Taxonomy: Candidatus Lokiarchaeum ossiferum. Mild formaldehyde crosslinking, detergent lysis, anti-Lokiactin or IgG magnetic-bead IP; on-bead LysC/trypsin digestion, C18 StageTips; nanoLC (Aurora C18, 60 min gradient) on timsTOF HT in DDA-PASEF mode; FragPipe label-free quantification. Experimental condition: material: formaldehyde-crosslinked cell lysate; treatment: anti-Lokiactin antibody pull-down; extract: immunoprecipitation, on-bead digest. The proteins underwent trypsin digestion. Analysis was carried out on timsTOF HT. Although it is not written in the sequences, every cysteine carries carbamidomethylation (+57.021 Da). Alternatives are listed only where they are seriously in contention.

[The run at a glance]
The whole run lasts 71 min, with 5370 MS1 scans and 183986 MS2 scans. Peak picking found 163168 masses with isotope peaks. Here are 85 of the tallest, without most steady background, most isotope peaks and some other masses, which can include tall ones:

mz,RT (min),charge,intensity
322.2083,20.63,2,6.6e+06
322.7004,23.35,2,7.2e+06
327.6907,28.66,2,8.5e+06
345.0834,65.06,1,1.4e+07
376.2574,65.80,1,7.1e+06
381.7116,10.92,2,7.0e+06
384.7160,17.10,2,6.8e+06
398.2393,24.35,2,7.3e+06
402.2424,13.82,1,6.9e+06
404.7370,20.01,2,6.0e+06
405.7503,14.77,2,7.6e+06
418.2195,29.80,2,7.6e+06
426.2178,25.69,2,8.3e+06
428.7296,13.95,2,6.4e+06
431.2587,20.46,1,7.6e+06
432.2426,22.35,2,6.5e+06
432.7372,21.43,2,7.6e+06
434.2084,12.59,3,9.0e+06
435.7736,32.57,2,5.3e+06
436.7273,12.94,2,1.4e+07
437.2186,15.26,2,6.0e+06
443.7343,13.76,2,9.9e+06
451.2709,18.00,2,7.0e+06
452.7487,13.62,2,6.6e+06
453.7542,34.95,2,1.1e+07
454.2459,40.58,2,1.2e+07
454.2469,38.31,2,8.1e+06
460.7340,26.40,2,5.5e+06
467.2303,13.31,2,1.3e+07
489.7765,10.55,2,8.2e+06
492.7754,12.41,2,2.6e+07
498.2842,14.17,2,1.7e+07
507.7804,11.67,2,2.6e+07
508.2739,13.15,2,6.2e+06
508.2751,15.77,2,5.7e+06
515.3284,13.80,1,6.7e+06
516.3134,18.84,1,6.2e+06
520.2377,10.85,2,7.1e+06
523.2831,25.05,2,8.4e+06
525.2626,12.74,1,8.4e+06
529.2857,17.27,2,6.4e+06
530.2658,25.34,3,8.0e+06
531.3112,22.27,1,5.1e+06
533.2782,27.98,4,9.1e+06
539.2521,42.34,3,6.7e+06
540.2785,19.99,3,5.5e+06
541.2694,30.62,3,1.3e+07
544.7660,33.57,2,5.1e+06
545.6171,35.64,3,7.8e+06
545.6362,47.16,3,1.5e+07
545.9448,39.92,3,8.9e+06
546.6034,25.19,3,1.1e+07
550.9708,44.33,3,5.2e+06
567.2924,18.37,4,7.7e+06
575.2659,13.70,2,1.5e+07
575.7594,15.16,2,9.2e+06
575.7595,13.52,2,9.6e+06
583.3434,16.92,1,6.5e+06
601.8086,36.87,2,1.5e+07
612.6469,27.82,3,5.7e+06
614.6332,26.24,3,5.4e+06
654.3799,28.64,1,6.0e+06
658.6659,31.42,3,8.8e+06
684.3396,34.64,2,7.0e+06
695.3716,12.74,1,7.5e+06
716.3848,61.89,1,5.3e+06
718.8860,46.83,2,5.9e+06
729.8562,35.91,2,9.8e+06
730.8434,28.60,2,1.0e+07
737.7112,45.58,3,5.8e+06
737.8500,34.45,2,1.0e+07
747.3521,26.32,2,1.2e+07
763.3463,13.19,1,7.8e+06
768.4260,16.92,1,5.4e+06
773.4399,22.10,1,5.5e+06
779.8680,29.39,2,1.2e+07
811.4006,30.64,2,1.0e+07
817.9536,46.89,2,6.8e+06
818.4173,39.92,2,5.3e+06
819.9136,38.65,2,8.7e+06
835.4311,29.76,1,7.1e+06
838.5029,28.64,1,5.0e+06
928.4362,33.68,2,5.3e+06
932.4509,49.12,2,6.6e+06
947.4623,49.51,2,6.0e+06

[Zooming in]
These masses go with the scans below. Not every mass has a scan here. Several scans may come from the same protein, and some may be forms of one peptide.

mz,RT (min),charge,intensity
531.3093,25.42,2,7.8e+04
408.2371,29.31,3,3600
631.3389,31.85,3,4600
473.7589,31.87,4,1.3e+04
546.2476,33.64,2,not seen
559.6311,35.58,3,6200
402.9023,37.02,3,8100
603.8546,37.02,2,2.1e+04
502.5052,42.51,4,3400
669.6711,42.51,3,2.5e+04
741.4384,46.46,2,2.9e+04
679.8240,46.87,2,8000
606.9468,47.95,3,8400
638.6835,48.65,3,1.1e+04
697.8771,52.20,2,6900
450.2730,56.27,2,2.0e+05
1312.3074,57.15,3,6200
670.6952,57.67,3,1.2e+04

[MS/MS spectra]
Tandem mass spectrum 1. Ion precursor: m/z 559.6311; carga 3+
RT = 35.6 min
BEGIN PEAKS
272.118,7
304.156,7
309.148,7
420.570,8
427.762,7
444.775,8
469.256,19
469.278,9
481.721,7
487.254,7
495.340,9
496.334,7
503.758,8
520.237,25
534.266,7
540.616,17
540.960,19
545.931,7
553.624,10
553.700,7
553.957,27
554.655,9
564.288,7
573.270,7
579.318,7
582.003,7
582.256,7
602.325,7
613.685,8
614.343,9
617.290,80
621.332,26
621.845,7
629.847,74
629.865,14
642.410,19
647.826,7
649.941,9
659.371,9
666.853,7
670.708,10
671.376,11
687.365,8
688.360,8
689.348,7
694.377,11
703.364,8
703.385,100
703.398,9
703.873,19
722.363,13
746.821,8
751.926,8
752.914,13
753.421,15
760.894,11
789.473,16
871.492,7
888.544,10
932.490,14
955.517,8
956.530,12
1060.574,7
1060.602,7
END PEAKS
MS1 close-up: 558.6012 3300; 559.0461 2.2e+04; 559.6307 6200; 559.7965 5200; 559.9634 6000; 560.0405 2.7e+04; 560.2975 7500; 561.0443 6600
Annotation:
m/z 304.16: y2
m/z 520.24: y4
m/z 617.29: y5
m/z 309.15: y5^2
m/z 955.52: y8
m/z 703.39: y11^2
m/z 752.91: y12^2
m/z 722.36: b6
m/z 932.49: b8
m/z 1060.60: b9
m/z 579.32: b10^2
m/z 629.85: b11^2
m/z 687.37: b12^2
m/z 469.26: y8-H2O^2
m/z 694.38: y11-H2O^2
m/z 621.33: b11-NH3^2
m/z 553.62: parent-H2O^3
m/z 553.96: parent-NH3^3
m/z 495.34: int(RPIK)
m/z 753.42: y12^2 13C
ID: GDVFFRPIKPTDER, probability 0.99
From: Butyrate:acetyl-CoA coenzyme A-transferase (NEF87_002049, A0ABY6HTJ0)

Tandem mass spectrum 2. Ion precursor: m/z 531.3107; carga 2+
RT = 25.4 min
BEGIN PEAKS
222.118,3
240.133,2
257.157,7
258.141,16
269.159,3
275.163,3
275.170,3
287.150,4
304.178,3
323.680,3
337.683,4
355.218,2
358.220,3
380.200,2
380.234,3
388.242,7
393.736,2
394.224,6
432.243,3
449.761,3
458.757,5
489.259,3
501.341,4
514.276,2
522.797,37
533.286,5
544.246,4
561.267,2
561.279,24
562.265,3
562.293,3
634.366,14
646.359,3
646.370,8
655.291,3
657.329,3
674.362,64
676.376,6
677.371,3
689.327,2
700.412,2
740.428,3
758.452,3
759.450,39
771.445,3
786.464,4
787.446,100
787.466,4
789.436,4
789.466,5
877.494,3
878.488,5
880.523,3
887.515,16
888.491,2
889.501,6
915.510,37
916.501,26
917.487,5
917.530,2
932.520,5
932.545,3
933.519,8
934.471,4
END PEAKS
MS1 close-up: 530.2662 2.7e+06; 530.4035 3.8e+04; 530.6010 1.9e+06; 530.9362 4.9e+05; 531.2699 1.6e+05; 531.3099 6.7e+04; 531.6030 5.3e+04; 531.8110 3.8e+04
Annotation:
m/z 275.17: y2
m/z 501.34: y4
m/z 758.45: y6
m/z 304.18: b2
m/z 432.24: b3
m/z 561.28: b4
m/z 674.36: b5
m/z 337.68: b5^2
m/z 787.45: b6
m/z 394.22: b6^2
m/z 915.51: b7
m/z 258.14: y2-NH3
m/z 740.43: y6-H2O
m/z 287.15: b2-NH3
m/z 544.25: b4-NH3
m/z 657.33: b5-NH3
m/z 533.29: a4
m/z 646.37: a5
m/z 759.45: a6
m/z 887.52: a7
m/z 522.80: parent-NH3^2
ID: FRQELLQK, probability 0.99
From: Butyrate:acetyl-CoA coenzyme A-transferase (NEF87_002049, A0ABY6HTJ0)

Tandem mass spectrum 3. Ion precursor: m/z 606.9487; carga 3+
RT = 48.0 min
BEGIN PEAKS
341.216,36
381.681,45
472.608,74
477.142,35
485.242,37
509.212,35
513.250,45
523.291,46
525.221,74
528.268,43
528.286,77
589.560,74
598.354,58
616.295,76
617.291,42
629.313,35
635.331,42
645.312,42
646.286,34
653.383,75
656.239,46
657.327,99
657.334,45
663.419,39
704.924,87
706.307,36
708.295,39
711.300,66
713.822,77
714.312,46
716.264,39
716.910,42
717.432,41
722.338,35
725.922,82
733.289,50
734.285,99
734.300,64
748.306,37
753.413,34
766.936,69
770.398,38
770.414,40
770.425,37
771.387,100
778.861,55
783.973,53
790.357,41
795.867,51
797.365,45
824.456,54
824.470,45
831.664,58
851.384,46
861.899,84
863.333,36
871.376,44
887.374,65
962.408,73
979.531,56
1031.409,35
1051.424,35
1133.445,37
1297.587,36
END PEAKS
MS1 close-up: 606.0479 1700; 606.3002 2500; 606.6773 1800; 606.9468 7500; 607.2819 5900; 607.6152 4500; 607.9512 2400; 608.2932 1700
Annotation:
m/z 528.29: y4
m/z 657.33: y5
m/z 770.41: y6
m/z 722.34: y12^2
m/z 795.87: y13^2
m/z 513.25: b4
m/z 790.36: b6
m/z 962.41: b8
m/z 525.22: b9^2
m/z 646.29: b11^2
m/z 713.82: y12-NH3^2
m/z 851.38: y14-H2O^2
m/z 711.30: b12-NH3^2
ID: VEFHNYGDSLEFSFK, probability 0.99
From: Butyrate:acetyl-CoA coenzyme A-transferase (NEF87_002049, A0ABY6HTJ0)

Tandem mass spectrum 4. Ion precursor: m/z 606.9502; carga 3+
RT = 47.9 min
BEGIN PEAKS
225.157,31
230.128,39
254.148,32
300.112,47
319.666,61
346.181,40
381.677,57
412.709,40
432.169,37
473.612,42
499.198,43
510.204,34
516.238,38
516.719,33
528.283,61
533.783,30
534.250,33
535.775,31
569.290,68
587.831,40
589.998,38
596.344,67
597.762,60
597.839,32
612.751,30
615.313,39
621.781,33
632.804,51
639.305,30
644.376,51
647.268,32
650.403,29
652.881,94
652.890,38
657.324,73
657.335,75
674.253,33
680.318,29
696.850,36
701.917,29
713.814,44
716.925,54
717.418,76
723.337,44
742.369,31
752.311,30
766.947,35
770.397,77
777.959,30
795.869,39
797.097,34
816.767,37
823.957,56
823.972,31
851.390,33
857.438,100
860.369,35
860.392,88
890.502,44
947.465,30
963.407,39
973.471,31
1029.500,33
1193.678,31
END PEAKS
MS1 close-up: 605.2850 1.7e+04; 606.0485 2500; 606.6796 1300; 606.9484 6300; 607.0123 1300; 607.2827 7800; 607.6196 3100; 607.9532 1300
The same precursor as scan 3 and at about the same time. The peaks in common include scan 3's y4, y5, y6 and y13^2.
Annotation:
m/z 528.28: y4
m/z 657.32: y5
m/z 770.40: y6
m/z 857.44: y7
m/z 1029.50: y9
m/z 795.87: y13^2
m/z 860.39: y14^2
m/z 639.31: y5-H2O
m/z 713.81: y12-NH3^2
m/z 851.39: y14-H2O^2
ID: VEFHNYGDSLEFSFK, probability 0.99
From: Butyrate:acetyl-CoA coenzyme A-transferase (NEF87_002049, A0ABY6HTJ0)

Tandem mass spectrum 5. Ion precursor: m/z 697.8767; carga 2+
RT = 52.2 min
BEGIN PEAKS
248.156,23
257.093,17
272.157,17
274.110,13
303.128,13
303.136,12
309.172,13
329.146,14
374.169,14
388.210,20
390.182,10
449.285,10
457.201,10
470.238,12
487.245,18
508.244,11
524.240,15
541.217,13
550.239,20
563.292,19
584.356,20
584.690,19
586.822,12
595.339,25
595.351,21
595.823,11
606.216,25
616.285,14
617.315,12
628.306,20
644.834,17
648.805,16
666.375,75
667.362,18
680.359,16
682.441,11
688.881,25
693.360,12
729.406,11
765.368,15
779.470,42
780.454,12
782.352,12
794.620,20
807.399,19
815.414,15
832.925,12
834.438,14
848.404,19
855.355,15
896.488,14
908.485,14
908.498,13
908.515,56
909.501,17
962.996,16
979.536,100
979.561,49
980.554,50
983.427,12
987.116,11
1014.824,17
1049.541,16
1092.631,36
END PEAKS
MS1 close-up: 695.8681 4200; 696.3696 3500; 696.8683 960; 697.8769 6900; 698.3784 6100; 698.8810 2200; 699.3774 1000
Annotation:
m/z 248.16: y2
m/z 595.35: y5
m/z 666.38: y6
m/z 779.47: y7
m/z 908.52: y8
m/z 979.54: y9
m/z 1092.63: y10
m/z 303.13: b3
m/z 487.25: b5
m/z 616.29: b6
m/z 595.34: y11-NH3^2
m/z 688.88: parent-H2O^2
ID: STNLAEIAFTVTK, probability 0.99
From: Butyrate:acetyl-CoA coenzyme A-transferase (NEF87_002049, A0ABY6HTJ0)

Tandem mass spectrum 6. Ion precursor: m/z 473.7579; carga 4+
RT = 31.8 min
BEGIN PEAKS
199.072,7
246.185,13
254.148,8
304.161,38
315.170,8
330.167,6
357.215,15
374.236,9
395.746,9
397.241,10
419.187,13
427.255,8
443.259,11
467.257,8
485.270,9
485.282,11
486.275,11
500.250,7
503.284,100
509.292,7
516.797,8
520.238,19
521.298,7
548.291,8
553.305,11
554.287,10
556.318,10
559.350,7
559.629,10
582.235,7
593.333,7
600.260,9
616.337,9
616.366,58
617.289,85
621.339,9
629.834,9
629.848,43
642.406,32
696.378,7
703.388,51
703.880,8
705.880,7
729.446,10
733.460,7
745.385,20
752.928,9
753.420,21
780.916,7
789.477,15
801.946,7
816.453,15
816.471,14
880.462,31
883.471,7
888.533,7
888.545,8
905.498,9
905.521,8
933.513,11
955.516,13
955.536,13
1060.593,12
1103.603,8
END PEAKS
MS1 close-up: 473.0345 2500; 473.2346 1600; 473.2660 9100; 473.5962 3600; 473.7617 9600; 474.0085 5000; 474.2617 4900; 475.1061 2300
Compared with scan 1, this peptide measures about 215.13 Da heavier. Shared peaks include scan 1's y2, y4, y5, y8, y11^2 and y12^2.
Annotation:
m/z 304.16: y2
m/z 419.19: y3
m/z 520.24: y4
m/z 617.29: y5
m/z 745.39: y6
m/z 955.52: y8
m/z 556.32: y9^2
m/z 629.85: y10^2
m/z 703.39: y11^2
m/z 752.93: y12^2
m/z 559.63: y14^3
m/z 600.26: y5-NH3
m/z 621.34: y10-NH3^2
ID: SKGDVFFRPIKPTDER, probability 0.99
From: Butyrate:acetyl-CoA coenzyme A-transferase (NEF87_002049, A0ABY6HTJ0)

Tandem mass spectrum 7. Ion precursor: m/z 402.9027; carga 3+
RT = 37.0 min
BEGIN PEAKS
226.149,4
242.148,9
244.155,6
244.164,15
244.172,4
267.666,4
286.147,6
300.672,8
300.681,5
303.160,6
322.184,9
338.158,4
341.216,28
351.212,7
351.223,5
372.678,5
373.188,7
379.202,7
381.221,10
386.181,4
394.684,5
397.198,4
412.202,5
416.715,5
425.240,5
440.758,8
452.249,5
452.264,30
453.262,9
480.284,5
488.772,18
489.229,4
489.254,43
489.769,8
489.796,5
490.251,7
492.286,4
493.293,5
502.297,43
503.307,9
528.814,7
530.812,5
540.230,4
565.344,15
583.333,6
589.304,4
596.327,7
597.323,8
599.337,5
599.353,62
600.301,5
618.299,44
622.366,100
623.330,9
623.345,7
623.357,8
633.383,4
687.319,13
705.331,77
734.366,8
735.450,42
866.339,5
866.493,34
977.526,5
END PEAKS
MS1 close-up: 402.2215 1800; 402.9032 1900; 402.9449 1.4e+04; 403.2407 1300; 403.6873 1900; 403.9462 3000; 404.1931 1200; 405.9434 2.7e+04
Annotation:
m/z 244.16: y2
m/z 381.22: y3
m/z 452.26: y4
m/z 565.34: y5
m/z 622.37: y6
m/z 735.45: y7
m/z 866.49: y8
m/z 341.22: b3
m/z 530.81: b10^2
m/z 425.24: y8-NH3^2
m/z 977.53: y9-NH3
m/z 242.15: int(GIA)
m/z 322.18: int(IAH)
m/z 373.19: int(LQM)
ID: VLQMIGIAHPK, probability 0.99
From: Butyrate:acetyl-CoA coenzyme A-transferase (NEF87_002049, A0ABY6HTJ0)

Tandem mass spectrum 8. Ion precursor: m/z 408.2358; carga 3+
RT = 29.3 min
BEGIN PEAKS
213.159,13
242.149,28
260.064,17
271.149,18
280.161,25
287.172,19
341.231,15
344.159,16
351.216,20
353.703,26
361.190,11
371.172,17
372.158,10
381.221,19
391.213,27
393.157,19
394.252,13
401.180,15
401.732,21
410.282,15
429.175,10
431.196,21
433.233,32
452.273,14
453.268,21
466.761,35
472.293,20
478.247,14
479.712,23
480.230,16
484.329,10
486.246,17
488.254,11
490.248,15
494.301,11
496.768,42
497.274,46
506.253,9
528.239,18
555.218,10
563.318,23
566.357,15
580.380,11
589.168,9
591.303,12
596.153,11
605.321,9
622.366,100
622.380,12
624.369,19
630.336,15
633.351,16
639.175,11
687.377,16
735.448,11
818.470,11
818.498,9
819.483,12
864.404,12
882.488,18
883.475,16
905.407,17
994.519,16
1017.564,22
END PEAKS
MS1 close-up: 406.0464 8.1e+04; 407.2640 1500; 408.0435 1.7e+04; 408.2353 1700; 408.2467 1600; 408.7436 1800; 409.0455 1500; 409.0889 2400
Against scan 7, this peptide measures about 16.00 Da heavier. Shared peaks include that scan's y3, y6 and y7. Shifted by that mass: that scan's y8 to 882.49.
Annotation:
m/z 381.22: y3
m/z 622.37: y6
m/z 735.45: y7
m/z 882.49: y8
m/z 213.16: b2
m/z 488.25: b4
m/z 433.23: y8-NH3^2
ID: VLQM[+15.9949]IGIAHPK, probability 0.95
From: Butyrate:acetyl-CoA coenzyme A-transferase (NEF87_002049, A0ABY6HTJ0)

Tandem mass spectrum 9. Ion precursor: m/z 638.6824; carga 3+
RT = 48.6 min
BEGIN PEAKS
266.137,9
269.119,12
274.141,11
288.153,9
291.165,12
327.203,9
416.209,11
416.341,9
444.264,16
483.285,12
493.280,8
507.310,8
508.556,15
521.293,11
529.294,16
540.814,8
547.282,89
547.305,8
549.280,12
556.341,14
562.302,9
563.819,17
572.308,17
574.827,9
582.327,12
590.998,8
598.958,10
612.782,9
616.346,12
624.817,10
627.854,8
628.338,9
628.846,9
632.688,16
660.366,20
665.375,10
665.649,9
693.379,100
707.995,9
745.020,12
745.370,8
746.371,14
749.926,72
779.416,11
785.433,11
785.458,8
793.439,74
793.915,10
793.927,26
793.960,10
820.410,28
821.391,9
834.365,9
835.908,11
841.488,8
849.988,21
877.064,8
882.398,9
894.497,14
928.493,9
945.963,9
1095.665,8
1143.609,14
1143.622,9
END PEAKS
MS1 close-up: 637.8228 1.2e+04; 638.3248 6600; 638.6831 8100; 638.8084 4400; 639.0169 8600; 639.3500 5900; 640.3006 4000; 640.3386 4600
Annotation:
m/z 547.28: y5
m/z 274.14: y5^2
m/z 660.37: y6
m/z 820.41: y7
m/z 1143.62: y10
m/z 572.31: y10^2
m/z 693.38: y13^2
m/z 749.93: y14^2
m/z 793.44: y15^2
m/z 849.99: y16^2
m/z 416.21: b5
m/z 529.29: b6
m/z 627.85: b13^2
m/z 632.69: parent-H2O^3
m/z 288.15: int(SLS)
ID: GASLSLGGKPIICLPSTSR, probability 0.90
From: Butyrate:acetyl-CoA coenzyme A-transferase (NEF87_002049, A0ABY6HTJ0)

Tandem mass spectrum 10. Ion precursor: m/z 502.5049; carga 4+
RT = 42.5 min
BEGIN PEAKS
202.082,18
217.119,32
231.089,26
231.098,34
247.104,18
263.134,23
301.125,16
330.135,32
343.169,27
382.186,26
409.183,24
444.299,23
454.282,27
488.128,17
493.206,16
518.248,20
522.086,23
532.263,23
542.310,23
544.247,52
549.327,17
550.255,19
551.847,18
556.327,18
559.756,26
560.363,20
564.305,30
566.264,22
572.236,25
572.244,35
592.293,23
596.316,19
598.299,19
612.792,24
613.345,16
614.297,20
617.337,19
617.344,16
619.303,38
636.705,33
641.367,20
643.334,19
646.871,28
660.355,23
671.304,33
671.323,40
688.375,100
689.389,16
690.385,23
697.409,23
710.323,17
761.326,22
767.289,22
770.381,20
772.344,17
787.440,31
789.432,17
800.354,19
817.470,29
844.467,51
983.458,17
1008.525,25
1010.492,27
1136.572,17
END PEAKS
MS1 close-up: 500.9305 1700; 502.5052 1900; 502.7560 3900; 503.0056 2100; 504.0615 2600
Annotation:
m/z 454.28: y4
m/z 617.34: y5
m/z 688.38: y6
m/z 787.44: y7
m/z 844.47: y8
m/z 1136.57: y10
m/z 619.30: y11^2
m/z 409.18: b4
m/z 572.24: b5
m/z 671.32: b6
m/z 770.38: b7
m/z 544.25: a5
ID: GDVHYVVTEYGVAYLHGK, probability 0.99
From: Butyrate:acetyl-CoA coenzyme A-transferase (NEF87_002049, A0ABY6HTJ0)

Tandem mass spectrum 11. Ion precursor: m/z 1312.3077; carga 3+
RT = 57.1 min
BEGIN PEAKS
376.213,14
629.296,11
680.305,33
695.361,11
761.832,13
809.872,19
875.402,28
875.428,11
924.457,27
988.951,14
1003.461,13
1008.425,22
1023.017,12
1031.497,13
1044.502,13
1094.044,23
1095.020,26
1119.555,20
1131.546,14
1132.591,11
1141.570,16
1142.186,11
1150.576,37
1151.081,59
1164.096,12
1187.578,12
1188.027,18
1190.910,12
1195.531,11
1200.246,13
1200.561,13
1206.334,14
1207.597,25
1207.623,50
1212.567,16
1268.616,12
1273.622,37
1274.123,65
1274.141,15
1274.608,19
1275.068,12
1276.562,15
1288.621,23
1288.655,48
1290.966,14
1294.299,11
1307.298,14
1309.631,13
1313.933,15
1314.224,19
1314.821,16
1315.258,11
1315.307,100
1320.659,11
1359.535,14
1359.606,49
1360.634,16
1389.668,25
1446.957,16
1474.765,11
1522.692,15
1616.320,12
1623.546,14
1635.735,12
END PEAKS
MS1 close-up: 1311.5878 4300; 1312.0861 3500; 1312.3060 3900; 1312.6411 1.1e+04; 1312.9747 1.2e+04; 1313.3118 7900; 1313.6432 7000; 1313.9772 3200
Annotation:
m/z 376.21: y3
m/z 1359.61: y11
m/z 680.31: y11^2
m/z 1522.69: y12
m/z 761.83: y12^2
m/z 1635.74: y13
m/z 924.46: y15^2
m/z 1273.62: y22^2
m/z 1276.56: b10
m/z 1389.67: b11
m/z 1044.50: b18^2
m/z 1094.04: b19^2
m/z 1150.58: b20^2
m/z 1288.66: b22^2
m/z 809.87: y13-NH3^2
m/z 1141.57: b20-H2O^2
m/z 1151.08: b20^2 13C
m/z 1274.12: y22^2 13C
ID: EVHYVYEDQLLPTTQDGVVIIYPDQYESTYQTK, probability 0.90
From: Butyrate:acetyl-CoA coenzyme A-transferase (NEF87_002049, A0ABY6HTJ0)

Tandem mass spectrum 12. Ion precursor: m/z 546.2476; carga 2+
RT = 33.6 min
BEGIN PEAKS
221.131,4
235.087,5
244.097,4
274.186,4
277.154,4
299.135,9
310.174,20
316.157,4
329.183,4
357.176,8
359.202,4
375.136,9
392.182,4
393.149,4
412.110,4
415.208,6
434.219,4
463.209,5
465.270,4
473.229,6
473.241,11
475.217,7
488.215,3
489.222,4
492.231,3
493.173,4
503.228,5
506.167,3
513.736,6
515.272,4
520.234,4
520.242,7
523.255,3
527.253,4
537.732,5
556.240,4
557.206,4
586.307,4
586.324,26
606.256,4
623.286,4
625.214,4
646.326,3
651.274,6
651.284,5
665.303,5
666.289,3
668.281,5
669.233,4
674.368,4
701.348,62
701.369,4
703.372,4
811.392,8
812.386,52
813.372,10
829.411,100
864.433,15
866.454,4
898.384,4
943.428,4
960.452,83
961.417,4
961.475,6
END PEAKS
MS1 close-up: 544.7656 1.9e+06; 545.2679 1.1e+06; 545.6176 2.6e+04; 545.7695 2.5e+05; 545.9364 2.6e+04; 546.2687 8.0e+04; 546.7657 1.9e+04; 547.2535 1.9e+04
Annotation:
m/z 310.17: y2
m/z 473.24: y3
m/z 586.32: y4
m/z 701.35: y5
m/z 829.41: y6
m/z 415.21: y6^2
m/z 960.45: y7
m/z 506.17: b4
m/z 811.39: y6-H2O
m/z 812.39: y6-NH3
m/z 943.43: y7-NH3
m/z 537.73: parent-NH3^2
m/z 277.15: int(LY)
m/z 357.18: int(QDL)
m/z 375.14: int(MQD)
m/z 392.18: int(DLY)
m/z 488.22: int(MQDL)
m/z 520.24: int(QDLY)
ID: MMQDLYYK, probability 0.99
From: Butyrate:acetyl-CoA coenzyme A-transferase (NEF87_002049, A0ABY6HTJ0)

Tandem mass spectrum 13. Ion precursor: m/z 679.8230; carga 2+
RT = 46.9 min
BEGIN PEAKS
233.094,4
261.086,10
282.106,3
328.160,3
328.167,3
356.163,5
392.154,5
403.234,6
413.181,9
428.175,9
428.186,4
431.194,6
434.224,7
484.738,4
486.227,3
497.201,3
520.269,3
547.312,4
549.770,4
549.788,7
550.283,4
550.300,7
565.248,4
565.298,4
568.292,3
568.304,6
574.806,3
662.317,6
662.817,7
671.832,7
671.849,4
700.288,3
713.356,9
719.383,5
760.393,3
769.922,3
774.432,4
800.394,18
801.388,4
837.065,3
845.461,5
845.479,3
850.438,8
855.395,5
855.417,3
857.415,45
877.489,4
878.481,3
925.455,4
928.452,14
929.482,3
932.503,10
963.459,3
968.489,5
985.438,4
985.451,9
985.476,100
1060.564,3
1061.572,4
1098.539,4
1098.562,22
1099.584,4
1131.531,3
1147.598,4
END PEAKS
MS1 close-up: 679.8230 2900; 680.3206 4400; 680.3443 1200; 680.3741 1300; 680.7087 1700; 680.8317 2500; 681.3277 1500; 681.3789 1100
Annotation:
m/z 403.23: y3
m/z 550.30: y4
m/z 713.36: y5
m/z 800.39: y6
m/z 857.42: y7
m/z 928.45: y8
m/z 985.48: y9
m/z 1098.56: y10
m/z 549.79: y10^2
m/z 261.09: b2
m/z 431.19: b4
m/z 356.16: b3-H2O
m/z 413.18: b4-H2O
m/z 233.09: a2
ID: EMIGAGSYFLDR, probability 0.99
From: Butyrate:acetyl-CoA coenzyme A-transferase (NEF87_002049, A0ABY6HTJ0)

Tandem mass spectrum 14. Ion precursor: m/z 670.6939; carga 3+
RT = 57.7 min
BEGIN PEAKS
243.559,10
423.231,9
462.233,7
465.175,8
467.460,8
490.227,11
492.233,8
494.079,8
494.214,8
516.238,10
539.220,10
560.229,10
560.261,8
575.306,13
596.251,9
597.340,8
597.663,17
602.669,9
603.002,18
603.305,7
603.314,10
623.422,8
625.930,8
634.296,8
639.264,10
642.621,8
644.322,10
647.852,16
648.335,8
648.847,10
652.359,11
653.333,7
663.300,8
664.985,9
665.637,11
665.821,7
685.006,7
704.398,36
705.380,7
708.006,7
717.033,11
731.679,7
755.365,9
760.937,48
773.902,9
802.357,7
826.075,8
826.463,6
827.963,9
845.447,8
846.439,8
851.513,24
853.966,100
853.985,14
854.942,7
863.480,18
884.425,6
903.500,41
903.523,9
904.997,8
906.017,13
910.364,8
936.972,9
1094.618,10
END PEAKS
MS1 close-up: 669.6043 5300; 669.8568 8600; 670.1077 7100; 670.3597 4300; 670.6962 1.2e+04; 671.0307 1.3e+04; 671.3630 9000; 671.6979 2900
Annotation:
m/z 623.42: y5
m/z 851.51: y7
m/z 647.85: y11^2
m/z 704.40: y12^2
m/z 760.94: y13^2
m/z 853.97: y15^2
m/z 903.50: y16^2
m/z 602.67: y16^3
m/z 490.23: b5
m/z 603.31: b6
m/z 845.45: y15-NH3^2
m/z 462.23: a5
m/z 603.00: y16^3 13C
ID: GFVGEILSNNQPMLHIIK, probability 0.90
From: Butyrate:acetyl-CoA coenzyme A-transferase (NEF87_002049, A0ABY6HTJ0)

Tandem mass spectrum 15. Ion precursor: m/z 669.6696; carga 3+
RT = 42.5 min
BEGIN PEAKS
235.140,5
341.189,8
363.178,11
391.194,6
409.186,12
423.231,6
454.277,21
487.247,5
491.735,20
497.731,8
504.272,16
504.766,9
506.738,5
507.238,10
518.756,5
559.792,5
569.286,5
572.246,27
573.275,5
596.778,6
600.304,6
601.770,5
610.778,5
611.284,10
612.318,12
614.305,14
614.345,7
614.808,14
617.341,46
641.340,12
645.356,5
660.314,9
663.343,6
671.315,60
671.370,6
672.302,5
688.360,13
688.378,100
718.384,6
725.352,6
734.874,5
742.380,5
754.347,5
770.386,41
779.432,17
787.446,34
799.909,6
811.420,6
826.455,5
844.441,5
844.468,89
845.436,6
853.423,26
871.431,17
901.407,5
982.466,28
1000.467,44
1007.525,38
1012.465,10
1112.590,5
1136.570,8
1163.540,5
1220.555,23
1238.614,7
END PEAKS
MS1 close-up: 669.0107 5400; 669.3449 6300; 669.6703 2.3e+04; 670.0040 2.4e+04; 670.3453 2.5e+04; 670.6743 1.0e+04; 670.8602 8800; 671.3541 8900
The same neutral mass as scan 10, in a different charge state and at about the same time. Recurring here: that scan's b6, b7, y4, y5, y6, y7, y8 and y10.
Annotation:
m/z 341.19: y3
m/z 454.28: y4
m/z 617.34: y5
m/z 688.38: y6
m/z 787.45: y7
m/z 844.47: y8
m/z 1007.53: y9
m/z 504.27: y9^2
m/z 1136.57: y10
m/z 718.38: y13^2
m/z 799.91: y14^2
m/z 612.32: y16^3
m/z 409.19: b4
m/z 572.25: b5
m/z 671.32: b6
m/z 770.39: b7
m/z 871.43: b8
m/z 1000.47: b9
m/z 1163.54: b10
m/z 1220.56: b11
m/z 610.78: b11^2
m/z 660.31: b12^2
m/z 559.79: y10-H2O^2
m/z 853.42: b8-H2O
m/z 982.47: b9-H2O
m/z 491.74: b9-H2O^2
m/z 573.28: b10-H2O^2
m/z 601.77: b11-H2O^2
ID: GDVHYVVTEYGVAYLHGK, probability 0.99
From: Butyrate:acetyl-CoA coenzyme A-transferase (NEF87_002049, A0ABY6HTJ0)

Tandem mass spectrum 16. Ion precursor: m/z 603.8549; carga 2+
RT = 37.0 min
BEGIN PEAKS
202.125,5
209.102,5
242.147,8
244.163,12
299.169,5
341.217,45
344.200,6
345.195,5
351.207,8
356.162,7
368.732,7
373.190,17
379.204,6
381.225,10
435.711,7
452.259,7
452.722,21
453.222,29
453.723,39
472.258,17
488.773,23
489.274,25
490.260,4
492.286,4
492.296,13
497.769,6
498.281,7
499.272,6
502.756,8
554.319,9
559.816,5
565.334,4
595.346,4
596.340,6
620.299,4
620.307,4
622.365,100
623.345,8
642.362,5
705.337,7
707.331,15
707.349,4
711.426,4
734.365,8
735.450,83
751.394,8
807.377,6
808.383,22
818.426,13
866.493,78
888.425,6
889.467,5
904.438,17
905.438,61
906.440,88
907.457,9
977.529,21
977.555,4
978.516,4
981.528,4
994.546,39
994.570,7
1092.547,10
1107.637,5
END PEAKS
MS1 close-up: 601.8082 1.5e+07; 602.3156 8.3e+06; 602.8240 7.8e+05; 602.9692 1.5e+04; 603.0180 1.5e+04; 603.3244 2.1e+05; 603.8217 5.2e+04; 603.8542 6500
Same neutral mass as scan 7, at another charge and at about the same time. Recurring here: that scan's b3, y2, y3, y4, y6, y7 and y8.
Annotation:
m/z 244.16: y2
m/z 381.23: y3
m/z 452.26: y4
m/z 622.37: y6
m/z 735.45: y7
m/z 866.49: y8
m/z 994.55: y9
m/z 497.77: y9^2
m/z 1107.64: y10
m/z 554.32: y10^2
m/z 341.22: b3
m/z 472.26: b4
m/z 642.36: b6
m/z 977.53: y9-NH3
m/z 595.35: parent-NH3^2
m/z 209.10: int(AH)
m/z 373.19: int(LQM)
ID: VLQMIGIAHPK, probability 0.99
From: Butyrate:acetyl-CoA coenzyme A-transferase (NEF87_002049, A0ABY6HTJ0)

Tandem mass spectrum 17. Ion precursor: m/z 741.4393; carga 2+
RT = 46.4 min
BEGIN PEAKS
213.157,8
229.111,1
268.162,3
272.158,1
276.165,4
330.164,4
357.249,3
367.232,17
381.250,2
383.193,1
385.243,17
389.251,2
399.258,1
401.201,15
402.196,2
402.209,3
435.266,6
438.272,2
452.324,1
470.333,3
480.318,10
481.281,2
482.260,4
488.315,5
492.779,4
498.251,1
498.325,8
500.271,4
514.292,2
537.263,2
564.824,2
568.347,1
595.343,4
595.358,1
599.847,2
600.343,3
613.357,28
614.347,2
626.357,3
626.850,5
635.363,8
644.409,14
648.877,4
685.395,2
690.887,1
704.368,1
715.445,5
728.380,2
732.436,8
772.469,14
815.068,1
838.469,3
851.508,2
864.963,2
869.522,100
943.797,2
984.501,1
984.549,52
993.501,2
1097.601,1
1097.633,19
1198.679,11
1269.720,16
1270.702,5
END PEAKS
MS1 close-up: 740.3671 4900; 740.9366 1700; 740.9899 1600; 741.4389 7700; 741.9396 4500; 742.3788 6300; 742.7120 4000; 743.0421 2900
Annotation:
m/z 276.17: y2
m/z 389.25: y3
m/z 488.32: y4
m/z 644.41: y6
m/z 715.45: y7
m/z 772.47: y8
m/z 869.52: y9
m/z 435.27: y9^2
m/z 984.55: y10
m/z 492.78: y10^2
m/z 1097.63: y11
m/z 1198.68: y12
m/z 599.85: y12^2
m/z 1269.72: y13
m/z 635.36: y13^2
m/z 213.16: b2
m/z 385.24: b4
m/z 498.33: b5
m/z 613.36: b6
m/z 838.47: b9
m/z 851.51: y9-H2O
m/z 626.36: y13-H2O^2
m/z 626.85: y13-NH3^2
m/z 367.23: b4-H2O
m/z 480.32: b5-H2O
m/z 595.34: b6-H2O
m/z 357.25: a4
m/z 470.33: a5
m/z 732.44: parent-H2O^2
m/z 330.16: int(TLD)
m/z 383.19: int(LDPG)
m/z 401.20: int(ATLD)
m/z 481.28: int(PGAGVV)
m/z 600.34: y12^2 13C
ID: IVATLDPGAGVVITR, probability 0.99
From: Butyrate:acetyl-CoA coenzyme A-transferase (NEF87_002049, A0ABY6HTJ0)

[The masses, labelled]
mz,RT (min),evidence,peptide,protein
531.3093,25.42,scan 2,FRQELLQK,Butyrate:acetyl-CoA coenzyme A-transferase (A0ABY6HTJ0)
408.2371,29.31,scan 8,VLQM[+15.9949]IGIAHPK,Butyrate:acetyl-CoA coenzyme A-transferase (A0ABY6HTJ0)
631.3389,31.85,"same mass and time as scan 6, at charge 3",SKGDVFFRPIKPTDER,Butyrate:acetyl-CoA coenzyme A-transferase (A0ABY6HTJ0)
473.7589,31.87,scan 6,SKGDVFFRPIKPTDER,Butyrate:acetyl-CoA coenzyme A-transferase (A0ABY6HTJ0)
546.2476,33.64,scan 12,MMQDLYYK,Butyrate:acetyl-CoA coenzyme A-transferase (A0ABY6HTJ0)
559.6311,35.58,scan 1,GDVFFRPIKPTDER,Butyrate:acetyl-CoA coenzyme A-transferase (A0ABY6HTJ0)
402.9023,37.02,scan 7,VLQMIGIAHPK,Butyrate:acetyl-CoA coenzyme A-transferase (A0ABY6HTJ0)
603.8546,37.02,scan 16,VLQMIGIAHPK,Butyrate:acetyl-CoA coenzyme A-transferase (A0ABY6HTJ0)
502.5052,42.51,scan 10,GDVHYVVTEYGVAYLHGK,Butyrate:acetyl-CoA coenzyme A-transferase (A0ABY6HTJ0)
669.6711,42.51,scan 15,GDVHYVVTEYGVAYLHGK,Butyrate:acetyl-CoA coenzyme A-transferase (A0ABY6HTJ0)
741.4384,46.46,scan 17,IVATLDPGAGVVITR,Butyrate:acetyl-CoA coenzyme A-transferase (A0ABY6HTJ0)
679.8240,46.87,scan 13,EMIGAGSYFLDR,Butyrate:acetyl-CoA coenzyme A-transferase (A0ABY6HTJ0)
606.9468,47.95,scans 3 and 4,VEFHNYGDSLEFSFK,Butyrate:acetyl-CoA coenzyme A-transferase (A0ABY6HTJ0)
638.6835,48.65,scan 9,GASLSLGGKPIICLPSTSR,Butyrate:acetyl-CoA coenzyme A-transferase (A0ABY6HTJ0)
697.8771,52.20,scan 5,STNLAEIAFTVTK,Butyrate:acetyl-CoA coenzyme A-transferase (A0ABY6HTJ0)
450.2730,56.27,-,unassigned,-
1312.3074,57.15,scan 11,EVHYVYEDQLLPTTQDGVVIIYPDQYESTYQTK,Butyrate:acetyl-CoA coenzyme A-transferase (A0ABY6HTJ0)
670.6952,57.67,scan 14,GFVGEILSNNQPMLHIIK,Butyrate:acetyl-CoA coenzyme A-transferase (A0ABY6HTJ0)

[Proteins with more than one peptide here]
- Scans 1, 2, 3, 4, 5, 6, 7, 8, 9, 10, 11, 12, 13, 14, 15, 16 and 17: 13 peptides of Butyrate:acetyl-CoA coenzyme A-transferase (NEF87_002049, A0ABY6HTJ0). These scans cover residues 350-368, 375-407, 413-431, 434-490, 537-561, 587-604 and 610-624 of its 642 residues.